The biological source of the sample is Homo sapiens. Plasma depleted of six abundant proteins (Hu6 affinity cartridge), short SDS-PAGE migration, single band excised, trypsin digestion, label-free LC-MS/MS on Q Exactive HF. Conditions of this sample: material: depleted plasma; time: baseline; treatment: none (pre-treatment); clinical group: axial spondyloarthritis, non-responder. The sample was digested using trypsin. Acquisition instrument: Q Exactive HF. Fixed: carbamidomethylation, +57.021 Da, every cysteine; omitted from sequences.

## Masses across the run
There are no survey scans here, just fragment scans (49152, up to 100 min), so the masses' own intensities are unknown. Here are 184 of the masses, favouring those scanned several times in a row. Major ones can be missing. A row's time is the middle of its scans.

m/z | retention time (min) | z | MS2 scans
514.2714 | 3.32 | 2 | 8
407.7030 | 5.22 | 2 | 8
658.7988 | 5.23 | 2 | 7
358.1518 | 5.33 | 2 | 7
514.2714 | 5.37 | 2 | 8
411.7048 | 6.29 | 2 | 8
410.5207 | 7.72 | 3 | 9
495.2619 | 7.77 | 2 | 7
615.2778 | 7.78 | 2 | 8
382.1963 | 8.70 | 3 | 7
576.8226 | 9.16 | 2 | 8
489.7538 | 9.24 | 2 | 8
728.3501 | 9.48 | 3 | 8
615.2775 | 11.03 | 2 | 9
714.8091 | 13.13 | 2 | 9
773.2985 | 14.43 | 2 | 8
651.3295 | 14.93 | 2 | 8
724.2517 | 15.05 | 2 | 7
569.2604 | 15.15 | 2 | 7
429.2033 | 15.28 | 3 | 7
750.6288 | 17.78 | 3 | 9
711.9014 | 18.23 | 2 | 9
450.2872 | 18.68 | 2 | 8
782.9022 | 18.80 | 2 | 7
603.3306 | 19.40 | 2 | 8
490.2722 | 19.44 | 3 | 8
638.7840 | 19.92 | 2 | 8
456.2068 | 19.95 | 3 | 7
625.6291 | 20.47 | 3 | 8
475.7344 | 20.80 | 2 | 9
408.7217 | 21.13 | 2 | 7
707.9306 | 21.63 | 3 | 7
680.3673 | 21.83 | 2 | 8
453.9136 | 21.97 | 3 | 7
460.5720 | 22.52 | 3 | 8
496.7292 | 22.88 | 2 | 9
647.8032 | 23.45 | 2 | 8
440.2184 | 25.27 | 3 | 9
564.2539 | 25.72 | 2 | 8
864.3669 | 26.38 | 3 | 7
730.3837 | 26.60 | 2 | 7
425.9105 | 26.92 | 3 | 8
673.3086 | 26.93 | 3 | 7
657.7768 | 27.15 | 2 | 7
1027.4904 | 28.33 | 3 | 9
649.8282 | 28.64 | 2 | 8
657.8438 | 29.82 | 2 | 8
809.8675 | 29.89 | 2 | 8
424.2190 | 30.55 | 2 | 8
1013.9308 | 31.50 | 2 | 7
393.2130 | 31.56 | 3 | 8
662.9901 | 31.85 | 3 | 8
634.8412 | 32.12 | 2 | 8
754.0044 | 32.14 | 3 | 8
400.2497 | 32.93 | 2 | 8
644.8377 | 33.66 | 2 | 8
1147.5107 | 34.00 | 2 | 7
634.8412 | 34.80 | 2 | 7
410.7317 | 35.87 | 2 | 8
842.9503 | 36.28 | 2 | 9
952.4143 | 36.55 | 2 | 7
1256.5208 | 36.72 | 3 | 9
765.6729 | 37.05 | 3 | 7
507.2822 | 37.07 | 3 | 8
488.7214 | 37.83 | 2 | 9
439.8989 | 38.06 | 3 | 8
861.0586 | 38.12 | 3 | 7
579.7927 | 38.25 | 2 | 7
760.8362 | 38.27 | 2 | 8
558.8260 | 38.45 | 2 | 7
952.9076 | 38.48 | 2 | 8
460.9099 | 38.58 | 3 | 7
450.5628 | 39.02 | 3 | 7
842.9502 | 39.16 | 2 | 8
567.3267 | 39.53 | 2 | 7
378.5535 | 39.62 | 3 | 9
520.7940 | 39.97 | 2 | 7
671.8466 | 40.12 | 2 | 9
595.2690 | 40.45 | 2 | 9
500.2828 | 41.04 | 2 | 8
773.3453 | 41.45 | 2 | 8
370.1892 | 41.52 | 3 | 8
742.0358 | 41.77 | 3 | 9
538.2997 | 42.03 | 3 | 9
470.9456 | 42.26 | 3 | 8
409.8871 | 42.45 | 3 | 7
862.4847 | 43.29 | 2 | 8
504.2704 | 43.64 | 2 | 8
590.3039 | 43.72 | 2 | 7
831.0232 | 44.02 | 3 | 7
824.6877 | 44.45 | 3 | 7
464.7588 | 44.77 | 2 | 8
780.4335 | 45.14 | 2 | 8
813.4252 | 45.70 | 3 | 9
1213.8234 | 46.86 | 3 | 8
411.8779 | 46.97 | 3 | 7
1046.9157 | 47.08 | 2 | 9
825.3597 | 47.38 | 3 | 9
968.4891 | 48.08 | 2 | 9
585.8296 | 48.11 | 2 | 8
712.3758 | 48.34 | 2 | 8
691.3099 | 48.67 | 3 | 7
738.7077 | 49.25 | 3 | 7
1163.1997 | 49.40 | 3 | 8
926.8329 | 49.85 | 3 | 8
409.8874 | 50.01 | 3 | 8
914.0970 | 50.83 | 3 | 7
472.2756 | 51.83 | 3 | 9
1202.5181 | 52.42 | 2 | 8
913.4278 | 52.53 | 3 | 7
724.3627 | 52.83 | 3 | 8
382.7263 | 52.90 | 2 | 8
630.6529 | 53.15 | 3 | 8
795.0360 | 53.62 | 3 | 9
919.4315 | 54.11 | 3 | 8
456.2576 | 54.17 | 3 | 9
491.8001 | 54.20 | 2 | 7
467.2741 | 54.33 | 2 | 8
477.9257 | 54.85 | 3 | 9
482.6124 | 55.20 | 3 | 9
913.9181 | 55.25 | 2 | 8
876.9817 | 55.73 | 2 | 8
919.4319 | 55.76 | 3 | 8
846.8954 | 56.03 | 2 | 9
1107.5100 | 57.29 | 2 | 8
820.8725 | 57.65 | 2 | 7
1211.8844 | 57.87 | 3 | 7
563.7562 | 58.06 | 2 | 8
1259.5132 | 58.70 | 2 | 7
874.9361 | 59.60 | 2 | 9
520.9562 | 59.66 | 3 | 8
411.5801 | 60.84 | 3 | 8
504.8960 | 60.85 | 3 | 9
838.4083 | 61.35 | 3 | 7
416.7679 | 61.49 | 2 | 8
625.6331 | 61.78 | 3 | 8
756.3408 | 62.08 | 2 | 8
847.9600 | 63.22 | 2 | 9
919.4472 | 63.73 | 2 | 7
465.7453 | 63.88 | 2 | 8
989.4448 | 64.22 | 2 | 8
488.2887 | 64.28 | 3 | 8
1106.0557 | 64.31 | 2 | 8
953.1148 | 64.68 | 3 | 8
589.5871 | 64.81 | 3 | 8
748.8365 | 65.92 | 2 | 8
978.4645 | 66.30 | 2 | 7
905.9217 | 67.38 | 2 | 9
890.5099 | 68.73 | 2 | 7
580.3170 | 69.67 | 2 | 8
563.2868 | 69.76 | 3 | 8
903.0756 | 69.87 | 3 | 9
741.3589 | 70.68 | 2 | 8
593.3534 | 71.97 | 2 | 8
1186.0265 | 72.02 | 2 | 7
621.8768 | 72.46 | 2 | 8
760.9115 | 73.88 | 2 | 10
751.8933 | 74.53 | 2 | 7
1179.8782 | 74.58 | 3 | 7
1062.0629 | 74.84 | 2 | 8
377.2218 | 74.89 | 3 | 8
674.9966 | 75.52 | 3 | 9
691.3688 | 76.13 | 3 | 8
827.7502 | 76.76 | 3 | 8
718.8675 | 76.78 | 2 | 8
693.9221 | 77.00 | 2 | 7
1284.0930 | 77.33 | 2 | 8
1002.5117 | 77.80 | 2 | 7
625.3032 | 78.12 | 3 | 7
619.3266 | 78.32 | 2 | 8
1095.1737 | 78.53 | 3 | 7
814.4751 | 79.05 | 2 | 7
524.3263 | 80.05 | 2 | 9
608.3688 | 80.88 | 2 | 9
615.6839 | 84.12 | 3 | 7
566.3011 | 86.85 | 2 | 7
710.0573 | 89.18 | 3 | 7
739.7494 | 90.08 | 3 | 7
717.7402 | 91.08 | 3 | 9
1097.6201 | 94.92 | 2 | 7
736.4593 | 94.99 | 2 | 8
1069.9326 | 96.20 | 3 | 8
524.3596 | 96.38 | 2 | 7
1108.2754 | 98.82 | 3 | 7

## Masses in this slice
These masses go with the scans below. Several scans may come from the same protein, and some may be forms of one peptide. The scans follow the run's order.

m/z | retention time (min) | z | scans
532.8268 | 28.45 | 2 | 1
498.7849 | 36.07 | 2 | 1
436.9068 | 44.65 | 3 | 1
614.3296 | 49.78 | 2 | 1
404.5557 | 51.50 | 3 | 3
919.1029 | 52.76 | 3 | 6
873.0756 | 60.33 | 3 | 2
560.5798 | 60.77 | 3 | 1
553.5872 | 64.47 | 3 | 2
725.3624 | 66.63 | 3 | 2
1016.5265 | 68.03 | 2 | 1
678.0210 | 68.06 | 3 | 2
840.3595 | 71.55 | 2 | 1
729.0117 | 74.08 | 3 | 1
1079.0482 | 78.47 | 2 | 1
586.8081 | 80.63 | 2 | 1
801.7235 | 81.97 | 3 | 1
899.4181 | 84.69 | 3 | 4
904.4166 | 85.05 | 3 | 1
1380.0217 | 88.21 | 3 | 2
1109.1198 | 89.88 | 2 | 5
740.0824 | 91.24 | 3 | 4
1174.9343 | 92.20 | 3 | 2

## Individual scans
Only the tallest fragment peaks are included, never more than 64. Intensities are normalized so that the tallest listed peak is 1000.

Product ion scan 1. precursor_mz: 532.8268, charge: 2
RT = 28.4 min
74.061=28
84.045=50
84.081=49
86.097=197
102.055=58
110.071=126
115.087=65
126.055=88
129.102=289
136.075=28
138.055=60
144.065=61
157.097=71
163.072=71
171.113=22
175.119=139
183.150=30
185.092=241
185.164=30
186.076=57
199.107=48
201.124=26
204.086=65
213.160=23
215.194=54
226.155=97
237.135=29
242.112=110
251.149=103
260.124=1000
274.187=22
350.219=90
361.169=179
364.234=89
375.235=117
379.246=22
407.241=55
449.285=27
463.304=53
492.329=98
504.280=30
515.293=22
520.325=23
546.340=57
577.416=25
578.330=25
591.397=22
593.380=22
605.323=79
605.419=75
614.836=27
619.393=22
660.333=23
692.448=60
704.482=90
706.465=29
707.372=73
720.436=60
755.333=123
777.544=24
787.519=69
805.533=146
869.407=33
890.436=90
Peptide candidates:
* LKHLIVTPSG 99%
Source protein: Complement C3 (C3, P01024)
Peak identities:
- y2, 163.072
- y3, 260.124
- y4, 361.169
- b3, 379.246
- b4, 492.329
- b5, 605.419
- b6, 704.482
- b7, 805.533
- y3-H2O, 242.112
- b7-H2O, 787.519
- a5, 577.416
- int. PS-CO, 157.097
- int. TP-CO, 171.113
- int. PS, 185.092
- int. IV-CO, 185.164
- int. TP, 199.107
- int. VT, 201.124
- int. IV, 213.160
- int. HL, 251.149
- int. HLI, 364.234
- int. HLIV, 463.304
- T immonium, 74.061
- K-NH3 immonium, 84.081
- L/I immonium, 86.097
- H immonium, 110.071

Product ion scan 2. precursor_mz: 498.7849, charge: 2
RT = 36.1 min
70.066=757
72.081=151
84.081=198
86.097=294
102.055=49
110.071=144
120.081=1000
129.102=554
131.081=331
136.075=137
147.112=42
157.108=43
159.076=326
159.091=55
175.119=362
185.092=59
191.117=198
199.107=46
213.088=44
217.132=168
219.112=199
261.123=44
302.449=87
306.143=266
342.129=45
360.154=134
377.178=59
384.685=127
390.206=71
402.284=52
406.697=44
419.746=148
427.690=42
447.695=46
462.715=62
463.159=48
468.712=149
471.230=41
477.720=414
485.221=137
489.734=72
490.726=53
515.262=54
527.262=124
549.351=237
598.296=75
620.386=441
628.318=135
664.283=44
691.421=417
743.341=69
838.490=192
Peptide candidates:
* SAFAAFVKR 99%
Source protein: Complement C3 (C3, P01024)
Peak identities:
- y1, 175.119
- y3, 402.284
- y4, 549.351
- y5, 620.386
- y6, 691.421
- y7, 838.490
- y7^2, 419.746
- b2, 159.076
- b3, 306.143
- b4, 377.178
- y1-H2O, 157.108
- a2, 131.081
- int. AF-CO, 191.117
- int. AF, 219.112
- V immonium, 72.081
- K-NH3 immonium, 84.081
- F immonium, 120.081

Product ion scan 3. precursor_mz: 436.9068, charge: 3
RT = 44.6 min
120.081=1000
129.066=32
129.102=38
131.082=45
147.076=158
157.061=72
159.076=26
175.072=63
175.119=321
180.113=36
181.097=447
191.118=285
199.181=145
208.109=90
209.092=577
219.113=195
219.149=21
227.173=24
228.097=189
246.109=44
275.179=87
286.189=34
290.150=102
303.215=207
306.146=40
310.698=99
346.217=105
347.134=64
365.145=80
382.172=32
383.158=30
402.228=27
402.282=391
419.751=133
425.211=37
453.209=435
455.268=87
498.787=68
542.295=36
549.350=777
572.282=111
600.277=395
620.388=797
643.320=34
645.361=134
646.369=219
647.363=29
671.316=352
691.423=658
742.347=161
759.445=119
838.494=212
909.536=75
Relative to scan 2, the neutral mass is about 312.14 Da heavier. The peaks in common include scan 2's y1, y3, y4, y5, y6, y7 and y7^2.
Peptide candidates:
* QPSSAFAAFVKR 99%
Source protein: Complement C3 (C3, P01024)
Peak identities:
- y1, 175.119
- y2, 303.215
- y3, 402.282
- y4, 549.350
- y4^2, 275.179
- y5, 620.388
- y5^2, 310.698
- y6, 691.423
- y6^2, 346.217
- y7, 838.494
- y7^2, 419.751
- y8, 909.536
- y8^2, 455.268
- y9^2, 498.787
- y10^2, 542.295
- y2-NH3, 286.189
- b2-H2O, 208.109
- b2-NH3, 209.092
- b4-H2O, 382.172
- b4-NH3, 383.158
- b5-H2O, 453.209
- b6-H2O, 600.277
- b7-H2O, 671.316
- b8-H2O, 742.347
- int. SA-CO, 131.082
- int. SS-CO, 147.076
- int. SS-H2O, 157.061
- int. SA, 159.076
- int. SS, 175.072
- int. AF-CO, 191.118
- int. AF, 219.113
- int. SSA-H2O, 228.097
- int. SSA, 246.109
- int. AFA, 290.150
- int. SAF, 306.146
- F immonium, 120.081

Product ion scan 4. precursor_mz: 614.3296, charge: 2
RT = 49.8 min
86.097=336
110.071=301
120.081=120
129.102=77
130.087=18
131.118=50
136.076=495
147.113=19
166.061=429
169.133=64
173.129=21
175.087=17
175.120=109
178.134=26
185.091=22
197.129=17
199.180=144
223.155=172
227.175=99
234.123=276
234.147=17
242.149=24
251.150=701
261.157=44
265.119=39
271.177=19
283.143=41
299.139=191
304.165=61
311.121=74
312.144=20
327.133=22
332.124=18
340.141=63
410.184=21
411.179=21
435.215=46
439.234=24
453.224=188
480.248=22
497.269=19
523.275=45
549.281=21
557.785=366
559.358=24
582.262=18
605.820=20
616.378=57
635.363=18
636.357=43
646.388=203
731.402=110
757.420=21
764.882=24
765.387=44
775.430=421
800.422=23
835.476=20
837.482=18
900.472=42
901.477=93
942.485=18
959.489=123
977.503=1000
Peptide candidates:
* IHW(+15.99)ESASLLR 90%
Source protein: Complement C3 (C3, P01024)
Peak identities:
- y1, 175.120
- y5, 559.358
- y6, 646.388
- y7, 775.430
- y8, 977.503
- y9^2, 557.785
- b2, 251.150
- b3, 453.224
- b4, 582.262
- y2-NH3, 271.177
- y7-H2O, 757.420
- y8-H2O, 959.489
- y8-H2O^2, 480.248
- b3-H2O, 435.215
- a2, 223.155
- int. LL-CO, 199.180
- int. LL, 227.175
- int. HW(+15.99)-CO, 312.144
- int. W(+15.99)E, 332.124
- int. HW(+15.99), 340.141
- L/I immonium, 86.097
- H immonium, 110.071

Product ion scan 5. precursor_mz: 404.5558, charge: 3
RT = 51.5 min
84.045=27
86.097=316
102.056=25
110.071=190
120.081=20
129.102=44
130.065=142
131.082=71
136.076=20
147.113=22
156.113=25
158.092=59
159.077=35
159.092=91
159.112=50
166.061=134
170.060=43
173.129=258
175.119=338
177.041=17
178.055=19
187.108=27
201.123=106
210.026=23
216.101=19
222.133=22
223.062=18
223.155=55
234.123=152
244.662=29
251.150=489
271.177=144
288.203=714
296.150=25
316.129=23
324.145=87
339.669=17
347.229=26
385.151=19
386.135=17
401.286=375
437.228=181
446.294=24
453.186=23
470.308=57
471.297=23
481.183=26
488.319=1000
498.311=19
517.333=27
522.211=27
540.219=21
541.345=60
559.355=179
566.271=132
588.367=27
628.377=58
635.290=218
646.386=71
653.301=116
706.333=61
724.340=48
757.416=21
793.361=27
Relative to scan 4, this peptide measures about 16.00 Da lighter. The peaks in common include scan 4's b2, y1, y5 and y6. Shifted by that mass: scan 4's b3 to 437.228, b4 to 566.271.
Peptide candidates:
* IHWESASLLR 99%
Source protein: Complement C3 (C3, P01024)
Peak identities:
- y1, 175.119
- y2, 288.203
- y3, 401.286
- y4, 488.319
- y4^2, 244.662
- y5, 559.355
- y6, 646.386
- b2, 251.150
- b3, 437.228
- b4, 566.271
- b5, 653.301
- b6, 724.340
- y1-NH3, 158.092
- y2-NH3, 271.177
- y4-H2O, 470.308
- y5-H2O, 541.345
- y6-H2O, 628.377
- y7-H2O, 757.416
- b5-H2O, 635.290
- b6-H2O, 706.333
- b7-H2O, 793.361
- a2, 223.155
- int. SA-CO, 131.082
- int. SA, 159.077
- int. SL-CO, 173.129
- int. SL, 201.123
- int. HW-CO, 296.150
- int. WE, 316.129
- int. HW, 324.145
- int. HWE, 453.186
- int. HWES, 540.219
- E-H2O immonium, 84.045
- L/I immonium, 86.097
- E immonium, 102.056
- H immonium, 110.071
- W immonium, 159.092

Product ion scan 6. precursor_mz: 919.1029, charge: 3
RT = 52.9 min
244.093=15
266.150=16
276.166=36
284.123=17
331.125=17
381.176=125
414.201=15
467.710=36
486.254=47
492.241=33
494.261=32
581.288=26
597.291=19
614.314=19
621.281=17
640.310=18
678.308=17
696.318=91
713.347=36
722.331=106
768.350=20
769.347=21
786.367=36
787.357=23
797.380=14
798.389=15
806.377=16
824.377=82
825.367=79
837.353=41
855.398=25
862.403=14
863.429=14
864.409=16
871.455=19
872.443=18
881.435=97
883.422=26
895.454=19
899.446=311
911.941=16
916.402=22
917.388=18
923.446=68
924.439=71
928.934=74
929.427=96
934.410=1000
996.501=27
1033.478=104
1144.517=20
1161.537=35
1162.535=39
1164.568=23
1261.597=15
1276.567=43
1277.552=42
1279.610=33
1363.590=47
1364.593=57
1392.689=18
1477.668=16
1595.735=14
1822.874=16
Peptide candidates:
* EGVQKEDIPPADLSDQVPDTESETR 99%
Source protein: Complement C3 (C3, P01024)
Peak identities:
- y2, 276.166
- y4, 492.241
- y5, 621.281
- y6, 722.331
- y7, 837.353
- y8, 934.410
- y8^2, 467.710
- y9, 1033.478
- y10, 1161.537
- y11, 1276.567
- y12, 1363.590
- y17^2, 928.934
- b4, 414.201
- b7, 786.367
- b8, 899.446
- b9, 996.501
- b12, 1279.610
- b12^2, 640.310
- b13, 1392.689
- y8-H2O, 916.402
- y8-NH3, 917.388
- y10-NH3, 1144.517
- y14-H2O^2, 787.357
- y21-H2O^2, 1162.535
- b7-H2O, 768.350
- b7-NH3, 769.347
- b8-H2O, 881.435
- b12-H2O, 1261.597
- a8, 871.455
- int. DQ, 244.093
- int. PPA, 266.150
- int. PAD, 284.123
- int. SDQ, 331.125
- int. PPAD, 381.176
- int. KEDI, 486.254
- int. PPADL, 494.261
- int. PPADLS, 581.288
- y12 isotope, 1364.593

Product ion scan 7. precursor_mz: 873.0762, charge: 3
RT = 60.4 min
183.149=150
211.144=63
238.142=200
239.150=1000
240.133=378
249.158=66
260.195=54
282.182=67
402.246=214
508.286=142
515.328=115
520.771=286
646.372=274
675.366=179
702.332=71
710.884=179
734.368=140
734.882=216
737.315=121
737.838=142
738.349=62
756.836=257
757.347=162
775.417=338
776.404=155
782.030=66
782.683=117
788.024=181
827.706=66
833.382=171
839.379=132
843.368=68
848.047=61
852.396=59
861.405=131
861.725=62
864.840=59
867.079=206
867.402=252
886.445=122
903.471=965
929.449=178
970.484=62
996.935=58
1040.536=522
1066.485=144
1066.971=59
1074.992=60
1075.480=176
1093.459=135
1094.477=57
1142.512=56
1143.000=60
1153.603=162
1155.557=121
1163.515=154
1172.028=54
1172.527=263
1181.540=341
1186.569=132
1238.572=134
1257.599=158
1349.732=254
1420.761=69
Peptide candidates:
* QKPDGVFQEDAPVIHQEMIGGLR and an iron(III) ion in place of three protons (+52.911 Da), position not fixed by the fragments 90%
Source protein: Complement C3 (C3, P01024)
Peak identities:
- y4, 402.246
- y5, 515.328
- y6, 646.372
- y7, 775.417
- y8, 903.471
- y9, 1040.536
- y9^2, 520.771
- y10, 1153.603
- y12, 1349.732
- y12^2, 675.366
- y13, 1420.761
- y13^2, 710.884
- y17^2, 996.935
- y19^2, 1074.992
- y8-NH3, 886.445
- y19-NH3^2, 1066.485
- y21-H2O^2, 1172.028
- y21-NH3^2, 1172.527
- b2-H2O, 239.150
- b2-NH3, 240.133
- precursor-H2O^3, 867.079
- precursor-NH3^3, 867.402

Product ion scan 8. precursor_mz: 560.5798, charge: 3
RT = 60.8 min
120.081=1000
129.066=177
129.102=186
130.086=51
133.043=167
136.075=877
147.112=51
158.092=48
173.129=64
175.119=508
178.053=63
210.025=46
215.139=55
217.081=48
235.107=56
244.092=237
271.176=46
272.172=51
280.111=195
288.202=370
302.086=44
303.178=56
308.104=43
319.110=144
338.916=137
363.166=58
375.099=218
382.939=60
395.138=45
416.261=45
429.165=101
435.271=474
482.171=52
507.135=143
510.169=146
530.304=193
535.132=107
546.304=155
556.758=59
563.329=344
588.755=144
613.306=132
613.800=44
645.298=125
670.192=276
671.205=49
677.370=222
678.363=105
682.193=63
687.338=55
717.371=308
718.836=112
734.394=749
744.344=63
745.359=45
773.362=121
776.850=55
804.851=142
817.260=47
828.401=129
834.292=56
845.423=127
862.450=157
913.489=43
Peptide candidates:
* AGDFLEANYMNLQR and a potassium ion in place of a proton (+37.956 Da), position not fixed by the fragments 90%
Source protein: Complement C3 (C3, P01024)
Peak identities:
- y1, 175.119
- y2, 303.178
- y3, 416.261
- y4, 530.304
- y9^2, 588.755
- y10^2, 645.298
- y11^2, 718.836
- y13^2, 804.851
- b2, 129.066
- b3, 244.092
- y1-NH3, 158.092
- F immonium, 120.081
- Y immonium, 136.075

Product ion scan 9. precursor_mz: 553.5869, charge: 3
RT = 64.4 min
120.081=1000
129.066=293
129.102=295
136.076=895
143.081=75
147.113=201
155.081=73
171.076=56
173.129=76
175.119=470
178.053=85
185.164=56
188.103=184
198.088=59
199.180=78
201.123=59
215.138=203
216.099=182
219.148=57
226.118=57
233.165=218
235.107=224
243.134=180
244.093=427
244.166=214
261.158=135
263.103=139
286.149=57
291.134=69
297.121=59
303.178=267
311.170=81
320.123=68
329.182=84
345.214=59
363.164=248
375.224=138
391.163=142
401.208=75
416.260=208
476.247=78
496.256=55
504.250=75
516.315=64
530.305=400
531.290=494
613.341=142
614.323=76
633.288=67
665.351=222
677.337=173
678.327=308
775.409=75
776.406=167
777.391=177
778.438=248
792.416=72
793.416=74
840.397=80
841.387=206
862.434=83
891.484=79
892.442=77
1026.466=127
Relative to scan 8, this peptide measures about 20.98 Da lighter. Shared peaks include scan 8's b2, b3, y1, y2 and y3.
Peptide candidates:
* AGDFLEANYM(+15.99)N(+0.98)LQR 75%
* AGDFLEAN(+0.98)YM(+15.99)NLQR 15%
Source protein: Complement C3 (C3, P01024)
Peak identities (best match):
- y1, 175.119
- y2, 303.178
- y3, 416.260
- y4, 531.290
- y5, 678.327
- y6, 841.387
- y8, 1026.466
- b2, 129.066
- b3, 244.093
- b4, 391.163
- b5, 504.250
- b6, 633.288
- y2-NH3, 286.149
- y5-CH4SO, 614.323
- y6-CH4SO, 777.391
- a3, 216.099
- a4, 363.164
- a5, 476.247
- int. LE-CO, 215.138
- int. FL-CO, 233.165
- int. DF-CO, 235.107
- int. LE, 243.134
- int. FL, 261.158
- int. DF, 263.103
- int. GDF, 320.123
- F immonium, 120.081
- Y immonium, 136.076

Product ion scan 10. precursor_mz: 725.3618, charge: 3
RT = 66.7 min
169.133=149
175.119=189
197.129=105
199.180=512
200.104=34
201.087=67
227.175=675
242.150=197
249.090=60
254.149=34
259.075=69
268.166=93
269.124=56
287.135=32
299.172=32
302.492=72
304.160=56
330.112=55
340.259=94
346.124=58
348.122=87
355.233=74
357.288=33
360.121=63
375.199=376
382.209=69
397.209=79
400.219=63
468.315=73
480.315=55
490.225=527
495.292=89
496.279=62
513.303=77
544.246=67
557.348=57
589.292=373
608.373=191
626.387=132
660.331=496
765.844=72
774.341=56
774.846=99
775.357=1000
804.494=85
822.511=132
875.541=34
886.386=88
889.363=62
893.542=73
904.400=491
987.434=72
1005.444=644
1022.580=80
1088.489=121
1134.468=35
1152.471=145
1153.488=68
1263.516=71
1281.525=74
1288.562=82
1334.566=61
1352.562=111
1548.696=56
Peptide candidates:
* ILLQGTPVAQ(+0.98)M(+15.99)TEDAVDAER 99%
Source protein: Complement C3 (C3, P01024)
Peak identities:
- y1, 175.119
- y2, 304.160
- y3, 375.199
- y4, 490.225
- y5, 589.292
- y6, 660.331
- y7, 775.357
- y8, 904.400
- y9, 1005.444
- y11, 1281.525
- y12, 1352.562
- y14, 1548.696
- y14^2, 774.846
- b2, 227.175
- b3, 340.259
- b4, 468.315
- b6, 626.387
- b8, 822.511
- b9, 893.542
- b10, 1022.580
- y2-NH3, 287.135
- y8-H2O, 886.386
- y9-H2O, 987.434
- y10-CH4SO, 1088.489
- y10-H2O, 1134.468
- y11-H2O, 1263.516
- y12-CH4SO, 1288.562
- y14-H2O^2, 765.844
- b6-H2O, 608.373
- b8-H2O, 804.494
- b9-H2O, 875.541
- a2, 199.180
- int. PV-CO, 169.133
- int. PV, 197.129
- int. AQ(+0.98), 201.087
- int. LQ, 242.150
- int. M(+15.99)T, 249.090
- int. PVA, 268.166
- int. LQG, 299.172
- int. TED, 346.124
- int. AQ(+0.98)M(+15.99), 348.122
- int. LLQ, 355.233
- int. PVAQ(+0.98), 397.209
- int. LQGT, 400.219
- int. PVAQ(+0.98)M(+15.99), 544.246

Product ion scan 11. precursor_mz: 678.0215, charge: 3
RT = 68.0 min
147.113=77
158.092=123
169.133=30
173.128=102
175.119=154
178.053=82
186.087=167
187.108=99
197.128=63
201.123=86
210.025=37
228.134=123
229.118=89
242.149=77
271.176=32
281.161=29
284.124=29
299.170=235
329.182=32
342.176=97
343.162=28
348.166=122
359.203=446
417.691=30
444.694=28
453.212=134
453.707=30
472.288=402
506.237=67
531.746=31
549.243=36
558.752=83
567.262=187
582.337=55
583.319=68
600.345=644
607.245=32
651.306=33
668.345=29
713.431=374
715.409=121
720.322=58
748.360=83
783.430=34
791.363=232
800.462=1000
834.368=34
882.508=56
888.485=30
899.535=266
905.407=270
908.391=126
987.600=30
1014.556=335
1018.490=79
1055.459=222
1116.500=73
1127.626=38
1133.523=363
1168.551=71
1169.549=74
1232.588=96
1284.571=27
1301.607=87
Peptide candidates:
* APDHQELNLDVSLQLPSR 99%
Source protein: Complement C3 (C3, P01024)
Peak identities:
- y1, 175.119
- y3, 359.203
- y4, 472.288
- y5, 600.345
- y6, 713.431
- y7, 800.462
- y8, 899.535
- y9, 1014.556
- b3, 284.124
- b5, 549.243
- b7, 791.363
- b8, 905.407
- b8^2, 453.212
- b9, 1018.490
- b10, 1133.523
- b10^2, 567.262
- b11, 1232.588
- y1-NH3, 158.092
- y3-NH3, 342.176
- y4-NH3^2, 228.134
- y5-H2O, 582.337
- y5-NH3, 583.319
- y7-NH3, 783.430
- y8-NH3, 882.508
- b8-NH3^2, 444.694
- b10-NH3, 1116.500
- b10-NH3^2, 558.752
- b12-H2O, 1301.607
- b12-H2O^2, 651.306
- int. SL-CO, 173.128
- int. VS, 187.108
- int. SL, 201.123
- int. LD, 229.118
- int. LQ, 242.149
- int. SLQ, 329.182
- int. NLD, 343.162
- int. PDHQE, 607.245

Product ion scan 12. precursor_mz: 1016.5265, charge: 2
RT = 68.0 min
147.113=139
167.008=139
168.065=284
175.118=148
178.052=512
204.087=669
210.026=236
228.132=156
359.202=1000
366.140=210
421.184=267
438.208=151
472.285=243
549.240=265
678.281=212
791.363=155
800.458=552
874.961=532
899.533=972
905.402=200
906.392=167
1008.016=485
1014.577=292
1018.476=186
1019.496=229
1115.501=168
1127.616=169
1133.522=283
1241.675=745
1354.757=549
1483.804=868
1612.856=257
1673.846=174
Same neutral mass as scan 11, at another charge and at about the same time. Shared peaks include scan 11's b8, b9, b10, y1, y3, y4, y7 and y8.
Peptide candidates:
* APDHQELNLDVSLQLPSR 99%
Source protein: Complement C3 (C3, P01024)
Peak identities:
- y1, 175.118
- y3, 359.202
- y4, 472.285
- y7, 800.458
- y8, 899.533
- y10, 1127.616
- y11, 1241.675
- y12, 1354.757
- y13, 1483.804
- y15^2, 874.961
- b4, 421.184
- b5, 549.240
- b6, 678.281
- b7, 791.363
- b8, 905.402
- b9, 1018.476
- b10, 1133.522
- b15, 1673.846
- b10-H2O, 1115.501
- precursor-NH3^2, 1008.016
- int. LN, 228.132

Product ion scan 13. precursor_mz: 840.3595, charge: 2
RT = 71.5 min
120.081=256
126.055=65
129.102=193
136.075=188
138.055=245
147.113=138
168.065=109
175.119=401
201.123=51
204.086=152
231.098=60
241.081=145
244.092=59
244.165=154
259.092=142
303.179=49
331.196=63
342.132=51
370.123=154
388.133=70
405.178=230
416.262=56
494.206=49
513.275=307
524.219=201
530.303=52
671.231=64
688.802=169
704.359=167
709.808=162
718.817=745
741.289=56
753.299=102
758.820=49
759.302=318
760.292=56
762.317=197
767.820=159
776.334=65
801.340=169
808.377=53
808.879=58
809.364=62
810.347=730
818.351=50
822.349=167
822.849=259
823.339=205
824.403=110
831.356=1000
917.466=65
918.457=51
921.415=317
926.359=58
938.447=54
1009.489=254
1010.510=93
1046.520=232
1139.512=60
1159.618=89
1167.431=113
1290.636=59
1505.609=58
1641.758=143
Same neutral mass as scan 8, in a different charge state, but 11 min later. A modification may sit on another residue here, which would move the fragments between the two sites. Recurring here: that scan's b3, y1, y2, y3 and y4.
Peptide candidates:
* AGDFLEANYMNLQR with a calcium ion in place of two protons (+37.947 Da); the site is not settled 90%
Source protein: Complement C3 (C3, P01024)
Peak identities:
- y1, 175.119
- y2, 303.179
- y3, 416.262
- y4, 530.303
- y6, 824.403
- y7, 938.447
- y8, 1009.489
- y11^2, 718.817
- y12^2, 776.334
- b3, 244.092
- b6, 671.231
- b13, 1505.609
- y4-NH3, 513.275
- y7-NH3, 921.415
- y11-H2O^2, 709.808
- y12-NH3^2, 767.820
- precursor-H2O^2, 831.356
- F immonium, 120.081
- Y immonium, 136.075

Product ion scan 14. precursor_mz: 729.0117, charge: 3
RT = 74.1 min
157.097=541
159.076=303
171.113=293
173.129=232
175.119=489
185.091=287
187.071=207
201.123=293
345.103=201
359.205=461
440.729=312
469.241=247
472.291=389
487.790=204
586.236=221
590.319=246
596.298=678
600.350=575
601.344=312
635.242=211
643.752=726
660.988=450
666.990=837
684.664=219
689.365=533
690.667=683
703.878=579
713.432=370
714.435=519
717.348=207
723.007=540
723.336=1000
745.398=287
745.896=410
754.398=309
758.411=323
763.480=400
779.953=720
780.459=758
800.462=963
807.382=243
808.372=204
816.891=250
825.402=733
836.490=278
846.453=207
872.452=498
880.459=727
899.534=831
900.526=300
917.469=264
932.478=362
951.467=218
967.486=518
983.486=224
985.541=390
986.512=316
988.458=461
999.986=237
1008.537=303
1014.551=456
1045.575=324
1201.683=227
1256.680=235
Relative to scan 11, the neutral mass is about 152.97 Da heavier. Shared peaks include scan 11's y1, y3, y4, y5, y6, y7, y8 and y9. Moved by the same mass, divided by the ion's charge: that scan's b10^2 to 643.752 (b11^2 here).
Peptide candidates:
* DAPDHQELNLDVSLQLPSR and a calcium ion in place of two protons (+37.947 Da), position not fixed by the fragments 90%
Source protein: Complement C3 (C3, P01024)
Peak identities:
- y1, 175.119
- y3, 359.205
- y4, 472.291
- y5, 600.350
- y6, 713.432
- y7, 800.462
- y8, 899.534
- y9, 1014.551
- y14^2, 825.402
- y16^2, 951.467
- y17^2, 999.986
- y17^3, 666.990
- y18^3, 690.667
- b2, 187.071
- b10^2, 586.236
- b11^2, 643.752
- y14-NH3^2, 816.891
- b11-NH3^2, 635.242
- a2, 159.076
- precursor-H2O^3, 723.007
- precursor-NH3^3, 723.336

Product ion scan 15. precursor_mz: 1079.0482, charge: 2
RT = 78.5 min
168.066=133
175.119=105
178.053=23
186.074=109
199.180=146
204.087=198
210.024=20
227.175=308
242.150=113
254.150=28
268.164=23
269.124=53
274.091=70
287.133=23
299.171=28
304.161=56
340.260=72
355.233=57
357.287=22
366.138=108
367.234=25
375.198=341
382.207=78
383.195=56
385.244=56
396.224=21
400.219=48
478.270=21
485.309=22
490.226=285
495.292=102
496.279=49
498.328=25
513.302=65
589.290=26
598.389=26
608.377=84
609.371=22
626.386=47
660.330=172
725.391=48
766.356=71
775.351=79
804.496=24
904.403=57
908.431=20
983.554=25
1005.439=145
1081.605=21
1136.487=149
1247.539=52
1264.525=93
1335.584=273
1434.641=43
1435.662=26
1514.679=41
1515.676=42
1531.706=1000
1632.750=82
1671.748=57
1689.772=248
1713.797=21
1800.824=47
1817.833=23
Compared with scan 10, the neutral mass is about 16.98 Da lighter. Recurring here: scan 10's y2, y3, y4, y5, y6, y7, y8 and y9. Moved by the same mass, divided by the ion's charge: scan 10's y12 to 1335.584, y14 to 1531.706, y14^2 to 766.356.
Peptide candidates:
* ILLQGTPVAQMTEDAVDAER 99%
Source protein: Complement C3 (C3, P01024)
Peak identities:
- y1, 175.119
- y2, 304.161
- y3, 375.198
- y4, 490.226
- y5, 589.290
- y6, 660.330
- y7, 775.351
- y8, 904.403
- y9, 1005.439
- y10, 1136.487
- y12, 1335.584
- y13, 1434.641
- y14, 1531.706
- y14^2, 766.356
- y15, 1632.750
- y16, 1689.772
- y17, 1817.833
- b2, 227.175
- b3, 340.260
- b6, 626.386
- y2-NH3, 287.133
- y14-NH3, 1514.679
- y16-H2O, 1671.748
- b6-H2O, 608.377
- b8-H2O, 804.496
- a2, 199.180
- a6, 598.389
- int. LQ, 242.150
- int. PVA, 268.164
- int. LQG, 299.171
- int. LLQ, 355.233
- int. PVAQ, 396.224
- int. LQGT, 400.219
- y14-NH3 isotope, 1515.676

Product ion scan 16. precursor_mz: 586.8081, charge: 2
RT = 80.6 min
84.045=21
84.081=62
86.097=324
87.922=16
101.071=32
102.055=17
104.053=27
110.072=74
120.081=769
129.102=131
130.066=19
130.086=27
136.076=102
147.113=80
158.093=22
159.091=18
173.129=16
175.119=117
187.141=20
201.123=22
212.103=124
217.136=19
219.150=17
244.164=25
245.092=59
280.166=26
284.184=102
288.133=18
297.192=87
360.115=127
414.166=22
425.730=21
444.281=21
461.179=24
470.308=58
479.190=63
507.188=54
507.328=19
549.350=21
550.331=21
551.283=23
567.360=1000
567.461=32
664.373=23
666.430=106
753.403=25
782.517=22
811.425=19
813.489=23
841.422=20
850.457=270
Peptide candidates:
* D(-18.01)FDFVPPVVR 85%
* something else 15%
Source protein: Complement C3 (C3, P01024)
Peak identities:
- y1, 175.119
- y4, 470.308
- y5, 567.360
- y5^2, 284.184
- y6, 666.430
- b2, 245.092
- b3, 360.115
- b4, 507.188
- y1-NH3, 158.093
- y5-NH3, 550.331
- a4, 479.190
- F immonium, 120.081

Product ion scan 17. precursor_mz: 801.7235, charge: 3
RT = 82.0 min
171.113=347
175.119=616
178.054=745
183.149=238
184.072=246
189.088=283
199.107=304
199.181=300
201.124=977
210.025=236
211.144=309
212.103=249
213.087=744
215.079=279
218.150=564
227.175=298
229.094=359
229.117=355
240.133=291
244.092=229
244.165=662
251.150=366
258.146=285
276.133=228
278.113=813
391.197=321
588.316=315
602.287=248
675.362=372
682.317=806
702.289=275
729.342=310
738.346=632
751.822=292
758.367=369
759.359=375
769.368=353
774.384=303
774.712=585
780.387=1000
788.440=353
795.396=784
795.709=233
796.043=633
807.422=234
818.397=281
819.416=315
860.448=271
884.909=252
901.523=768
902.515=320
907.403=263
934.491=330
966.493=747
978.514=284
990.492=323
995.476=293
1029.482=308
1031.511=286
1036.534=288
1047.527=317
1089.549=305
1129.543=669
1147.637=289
Peptide candidates:
* NNNEKDM(+15.99)ALTAFVLISLQEAK with a calcium ion in place of two protons (+37.947 Da); the site is not settled 40%
* something else 60%
Source protein: Complement C3 (C3, P01024), if the peptide is right
Peak identities:
- y2, 218.150
- y6, 675.362
- y7, 788.440
- y8, 901.523
- y17^2, 966.493
- b2, 229.094
- b12^2, 702.289
- b13^2, 751.822
- y2-NH3, 201.124
- y17-CH4SO^2, 934.491
- precursor-CH4SO^3, 780.387
- precursor-H2O^3, 795.709
- precursor-NH3^3, 796.043

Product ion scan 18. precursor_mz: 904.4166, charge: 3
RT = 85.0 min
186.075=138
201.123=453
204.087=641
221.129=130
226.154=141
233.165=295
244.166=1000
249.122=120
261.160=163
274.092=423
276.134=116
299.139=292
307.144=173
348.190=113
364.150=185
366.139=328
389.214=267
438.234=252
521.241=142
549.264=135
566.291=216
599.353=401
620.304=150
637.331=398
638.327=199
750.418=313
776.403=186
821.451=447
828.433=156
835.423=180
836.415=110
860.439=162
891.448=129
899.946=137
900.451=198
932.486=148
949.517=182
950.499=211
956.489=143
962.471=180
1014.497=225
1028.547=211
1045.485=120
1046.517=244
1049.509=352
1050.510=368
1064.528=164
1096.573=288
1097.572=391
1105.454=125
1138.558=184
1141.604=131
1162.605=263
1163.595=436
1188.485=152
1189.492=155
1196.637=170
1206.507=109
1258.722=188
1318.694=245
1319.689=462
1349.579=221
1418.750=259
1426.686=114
Peptide candidates:
* YYGGGYGSTQATFM(+31.99)VFQALAQYQK 40%
* something else 60%
Source protein: Complement C3 (C3, P01024), if the peptide is right
Peak identities:
- y3, 438.234
- y4, 566.291
- y5, 637.331
- y6, 750.418
- y7, 821.451
- y8, 949.517
- y9, 1096.573
- b11, 1105.454
- b12, 1206.507
- y4-NH3, 549.264
- y5-NH3, 620.304
- y8-NH3, 932.486
- b3-H2O, 366.139
- b12-H2O, 1188.485
- b12-NH3, 1189.492
- a2, 299.139
- y9 isotope, 1097.572

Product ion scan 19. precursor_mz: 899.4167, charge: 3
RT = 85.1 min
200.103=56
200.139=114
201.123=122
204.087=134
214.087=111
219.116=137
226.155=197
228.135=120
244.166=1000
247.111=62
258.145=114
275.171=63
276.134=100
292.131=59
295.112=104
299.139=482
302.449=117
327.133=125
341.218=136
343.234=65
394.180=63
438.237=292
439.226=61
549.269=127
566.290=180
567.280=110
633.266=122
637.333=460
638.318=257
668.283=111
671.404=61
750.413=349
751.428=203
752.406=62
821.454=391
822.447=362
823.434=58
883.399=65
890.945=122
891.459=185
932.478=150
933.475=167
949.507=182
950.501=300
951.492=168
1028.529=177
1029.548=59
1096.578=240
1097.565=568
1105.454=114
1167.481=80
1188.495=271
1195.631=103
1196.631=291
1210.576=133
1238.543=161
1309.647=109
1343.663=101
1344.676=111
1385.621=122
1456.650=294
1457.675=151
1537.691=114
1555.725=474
Peptide candidates:
* YYGGGYGSTQATFM(+15.99)VFQ(+0.98)ALAQYQK 90%
Source protein: Complement C3 (C3, P01024)
Peak identities:
- y2, 275.171
- y3, 438.237
- y4, 566.290
- y5, 637.333
- y6, 750.413
- y7, 821.454
- y8, 950.501
- y9, 1097.565
- y10, 1196.631
- y11, 1343.663
- b2, 327.133
- b11, 1105.454
- y2-NH3, 258.145
- y4-NH3, 549.269
- y8-NH3, 933.475
- b12-H2O, 1188.495
- a2, 299.139
- int. FM(+15.99)V, 394.180
- y11 isotope, 1344.676

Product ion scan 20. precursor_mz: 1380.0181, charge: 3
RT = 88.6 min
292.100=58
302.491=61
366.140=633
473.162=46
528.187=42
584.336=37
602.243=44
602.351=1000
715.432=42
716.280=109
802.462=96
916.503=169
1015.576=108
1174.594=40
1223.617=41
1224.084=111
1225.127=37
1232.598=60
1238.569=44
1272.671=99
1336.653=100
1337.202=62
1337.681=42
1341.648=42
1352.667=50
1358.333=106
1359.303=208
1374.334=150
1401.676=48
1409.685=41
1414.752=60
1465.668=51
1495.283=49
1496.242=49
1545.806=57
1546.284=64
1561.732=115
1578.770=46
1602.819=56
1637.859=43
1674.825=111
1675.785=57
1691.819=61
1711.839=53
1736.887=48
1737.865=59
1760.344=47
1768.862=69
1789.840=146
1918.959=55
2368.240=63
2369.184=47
Peptide candidates:
* N(+0.98)NNEKDM(+15.99)ALTAFVLISLQEAKDICEEQVNSLPGSITK with an M+1 precursor 85%
* something else 15%
Source protein: Complement C3 (C3, P01024)
Peak identities:
- y6, 602.351
- y7, 715.432
- y8, 802.462
- y9, 916.503
- y10, 1015.576
- y12, 1272.671
- y14, 1561.732
- y15, 1674.825
- y16, 1789.840
- y22^2, 1223.617
- y27^2, 1495.283
- y28^2, 1545.806
- y30^2, 1637.859
- y32^2, 1768.862
- b4, 473.162
- b6, 716.280
- b13, 1465.668
- b14, 1578.770
- b15, 1691.819
- b21^2, 1174.594
- b30^2, 1711.839
- y6-H2O, 584.336
- y32-CH4SO^2, 1736.887

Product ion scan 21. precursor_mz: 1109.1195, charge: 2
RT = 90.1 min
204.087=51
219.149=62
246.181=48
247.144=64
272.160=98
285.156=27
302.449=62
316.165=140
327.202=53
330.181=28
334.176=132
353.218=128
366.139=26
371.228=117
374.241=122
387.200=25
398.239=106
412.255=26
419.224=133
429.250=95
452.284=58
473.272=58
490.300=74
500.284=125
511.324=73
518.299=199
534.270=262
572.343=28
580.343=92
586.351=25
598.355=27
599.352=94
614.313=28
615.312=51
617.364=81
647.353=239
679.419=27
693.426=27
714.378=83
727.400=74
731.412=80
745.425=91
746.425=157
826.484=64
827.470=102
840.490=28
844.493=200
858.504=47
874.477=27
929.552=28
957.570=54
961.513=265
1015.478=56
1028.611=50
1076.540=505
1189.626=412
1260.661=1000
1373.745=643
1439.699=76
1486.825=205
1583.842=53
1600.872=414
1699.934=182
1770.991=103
Peptide candidates:
* VFSLAVNLIAIDSQVLCGAVK 99%
Source protein: Complement C3 (C3, P01024)
Peak identities:
- y2, 246.181
- y4, 374.241
- y5, 534.270
- y6, 647.353
- y7, 746.425
- y8, 874.477
- y9, 961.513
- y10, 1076.540
- y11, 1189.626
- y12, 1260.661
- y13, 1373.745
- y14, 1486.825
- y15, 1600.872
- y16, 1699.934
- y17, 1770.991
- b2, 247.144
- b3, 334.176
- b5, 518.299
- b6, 617.364
- b7, 731.412
- b8, 844.493
- b9, 957.570
- b10, 1028.611
- y15-NH3, 1583.842
- b3-H2O, 316.165
- b4-H2O, 429.250
- b5-H2O, 500.284
- b6-H2O, 599.352
- b7-NH3, 714.378
- b8-H2O, 826.484
- b8-NH3, 827.470
- a2, 219.149
- a5, 490.300
- int. SLA, 272.160
- int. AVN, 285.156
- int. VNL, 327.202
- int. SLAV, 371.228
- int. LAVN, 398.239
- int. NLIA, 412.255

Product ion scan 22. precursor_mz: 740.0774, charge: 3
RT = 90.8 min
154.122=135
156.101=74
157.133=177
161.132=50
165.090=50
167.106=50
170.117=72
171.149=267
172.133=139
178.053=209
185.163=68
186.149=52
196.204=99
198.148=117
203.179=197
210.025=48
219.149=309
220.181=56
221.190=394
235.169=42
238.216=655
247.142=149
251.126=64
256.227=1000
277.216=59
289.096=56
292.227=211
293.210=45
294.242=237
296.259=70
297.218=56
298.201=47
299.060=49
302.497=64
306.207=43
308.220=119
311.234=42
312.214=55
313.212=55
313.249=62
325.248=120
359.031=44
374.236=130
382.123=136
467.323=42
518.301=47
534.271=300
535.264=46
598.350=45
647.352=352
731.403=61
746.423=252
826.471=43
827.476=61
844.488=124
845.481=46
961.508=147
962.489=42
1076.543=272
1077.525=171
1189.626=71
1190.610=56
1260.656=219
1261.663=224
Peptide candidates:
* VFSLAVNLIAIDSQVLCGAVK with an M+1 precursor 65%
* VFSLAVNLIAIDSQ(+0.98)VLCGAVK 10%
* something else 25%
Source protein: Complement C3 (C3, P01024), if the peptide is right
Peak identities (best match):
- y4, 374.236
- y5, 534.271
- y6, 647.352
- y7, 746.423
- y9, 961.508
- y10, 1076.543
- y11, 1189.626
- y12, 1260.656
- b2, 247.142
- b5, 518.301
- b7, 731.403
- b8, 844.488
- b8-H2O, 826.471
- b8-NH3, 827.476
- a2, 219.149
- int. CGA, 289.096
- y12 isotope, 1261.663

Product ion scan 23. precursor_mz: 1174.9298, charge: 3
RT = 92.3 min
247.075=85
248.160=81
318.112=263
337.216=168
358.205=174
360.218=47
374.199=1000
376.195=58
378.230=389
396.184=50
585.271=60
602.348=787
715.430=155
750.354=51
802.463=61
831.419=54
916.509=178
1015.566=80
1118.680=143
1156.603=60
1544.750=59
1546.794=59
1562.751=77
Peptide candidates:
* DMALTAFVLISLQEAKDICEEQ(+0.98)VNSLPGSITK with an M+1 precursor 55%
* DMALTAFVLISLQ(+0.98)EAKDICEEQVNSLPGSITK with an M+1 precursor 30%
* something else 15%
Source protein: Complement C3 (C3, P01024)
Peak identities (best match):
- y2, 248.160
- y6, 602.348
- y7, 715.430
- y8, 802.463
- y9, 916.509
- y10, 1015.566
- y14, 1562.751
- b2, 247.075
- b3, 318.112
- b7, 750.354
- b6-H2O, 585.271
- b8-H2O, 831.419

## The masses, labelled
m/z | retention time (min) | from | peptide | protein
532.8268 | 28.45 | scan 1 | LKHLIVTPSG | C3
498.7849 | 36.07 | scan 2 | SAFAAFVKR | C3
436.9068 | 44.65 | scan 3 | QPSSAFAAFVKR | C3
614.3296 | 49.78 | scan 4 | IHW(+15.99)ESASLLR | C3
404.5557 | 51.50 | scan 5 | IHWESASLLR | C3
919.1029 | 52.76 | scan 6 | EGVQKEDIPPADLSDQVPDTESETR | C3
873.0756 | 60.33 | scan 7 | QKPDGVFQEDAPVIHQEMIGGLR and an iron(III) ion in place of three protons (+52.911 Da), position not fixed by the fragments | C3
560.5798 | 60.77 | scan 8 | AGDFLEANYMNLQR plus a potassium ion in place of a proton (+37.956 Da), site not determined | C3
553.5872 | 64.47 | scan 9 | AGDFLEANYM(+15.99)N(+0.98)LQR (site uncertain) | C3
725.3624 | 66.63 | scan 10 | ILLQGTPVAQ(+0.98)M(+15.99)TEDAVDAER | C3
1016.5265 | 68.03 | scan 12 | APDHQELNLDVSLQLPSR | C3
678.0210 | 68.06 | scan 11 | APDHQELNLDVSLQLPSR | C3
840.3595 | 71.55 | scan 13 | AGDFLEANYMNLQR and a calcium ion in place of two protons (+37.947 Da), position not fixed by the fragments | C3
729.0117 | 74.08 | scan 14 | DAPDHQELNLDVSLQLPSR plus a calcium ion in place of two protons (+37.947 Da), site not determined | C3
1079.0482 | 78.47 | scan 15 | ILLQGTPVAQMTEDAVDAER | C3
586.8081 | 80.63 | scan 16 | D(-18.01)FDFVPPVVR | C3
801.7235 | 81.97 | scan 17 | NNNEKDM(+15.99)ALTAFVLISLQEAK and a calcium ion in place of two protons (+37.947 Da), position not fixed by the fragments (only a guess) | C3, if the peptide is right
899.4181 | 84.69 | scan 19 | YYGGGYGSTQATFM(+15.99)VFQ(+0.98)ALAQYQK | C3
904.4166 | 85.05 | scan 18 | YYGGGYGSTQATFM(+31.99)VFQALAQYQK (only a guess) | C3, if the peptide is right
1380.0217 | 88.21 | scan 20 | N(+0.98)NNEKDM(+15.99)ALTAFVLISLQEAKDICEEQVNSLPGSITK with an M+1 precursor | C3
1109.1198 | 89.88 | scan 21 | VFSLAVNLIAIDSQVLCGAVK | C3
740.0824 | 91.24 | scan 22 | VFSLAVNLIAIDSQVLCGAVK with an M+1 precursor (uncertain) | C3, if the peptide is right
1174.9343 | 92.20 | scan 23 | DMALTAFVLISLQEAKDICEEQ(+0.98)VNSLPGSITK with an M+1 precursor (uncertain) | C3

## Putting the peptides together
- Scans 1, 2, 3, 4, 5, 6, 7, 8, 9, 10, 11, 12, 13, 14, 15, 16, 19, 20, 21 and 23: 15 peptides of Complement C3 (C3, P01024). These scans cover residues 955-1009, 1061-1072, 1085-1105, 1112-1185, 1245-1254, 1261-1303 and 1311-1320 of its 1663 residues. Scans 17, 18 and 22 may belong here too.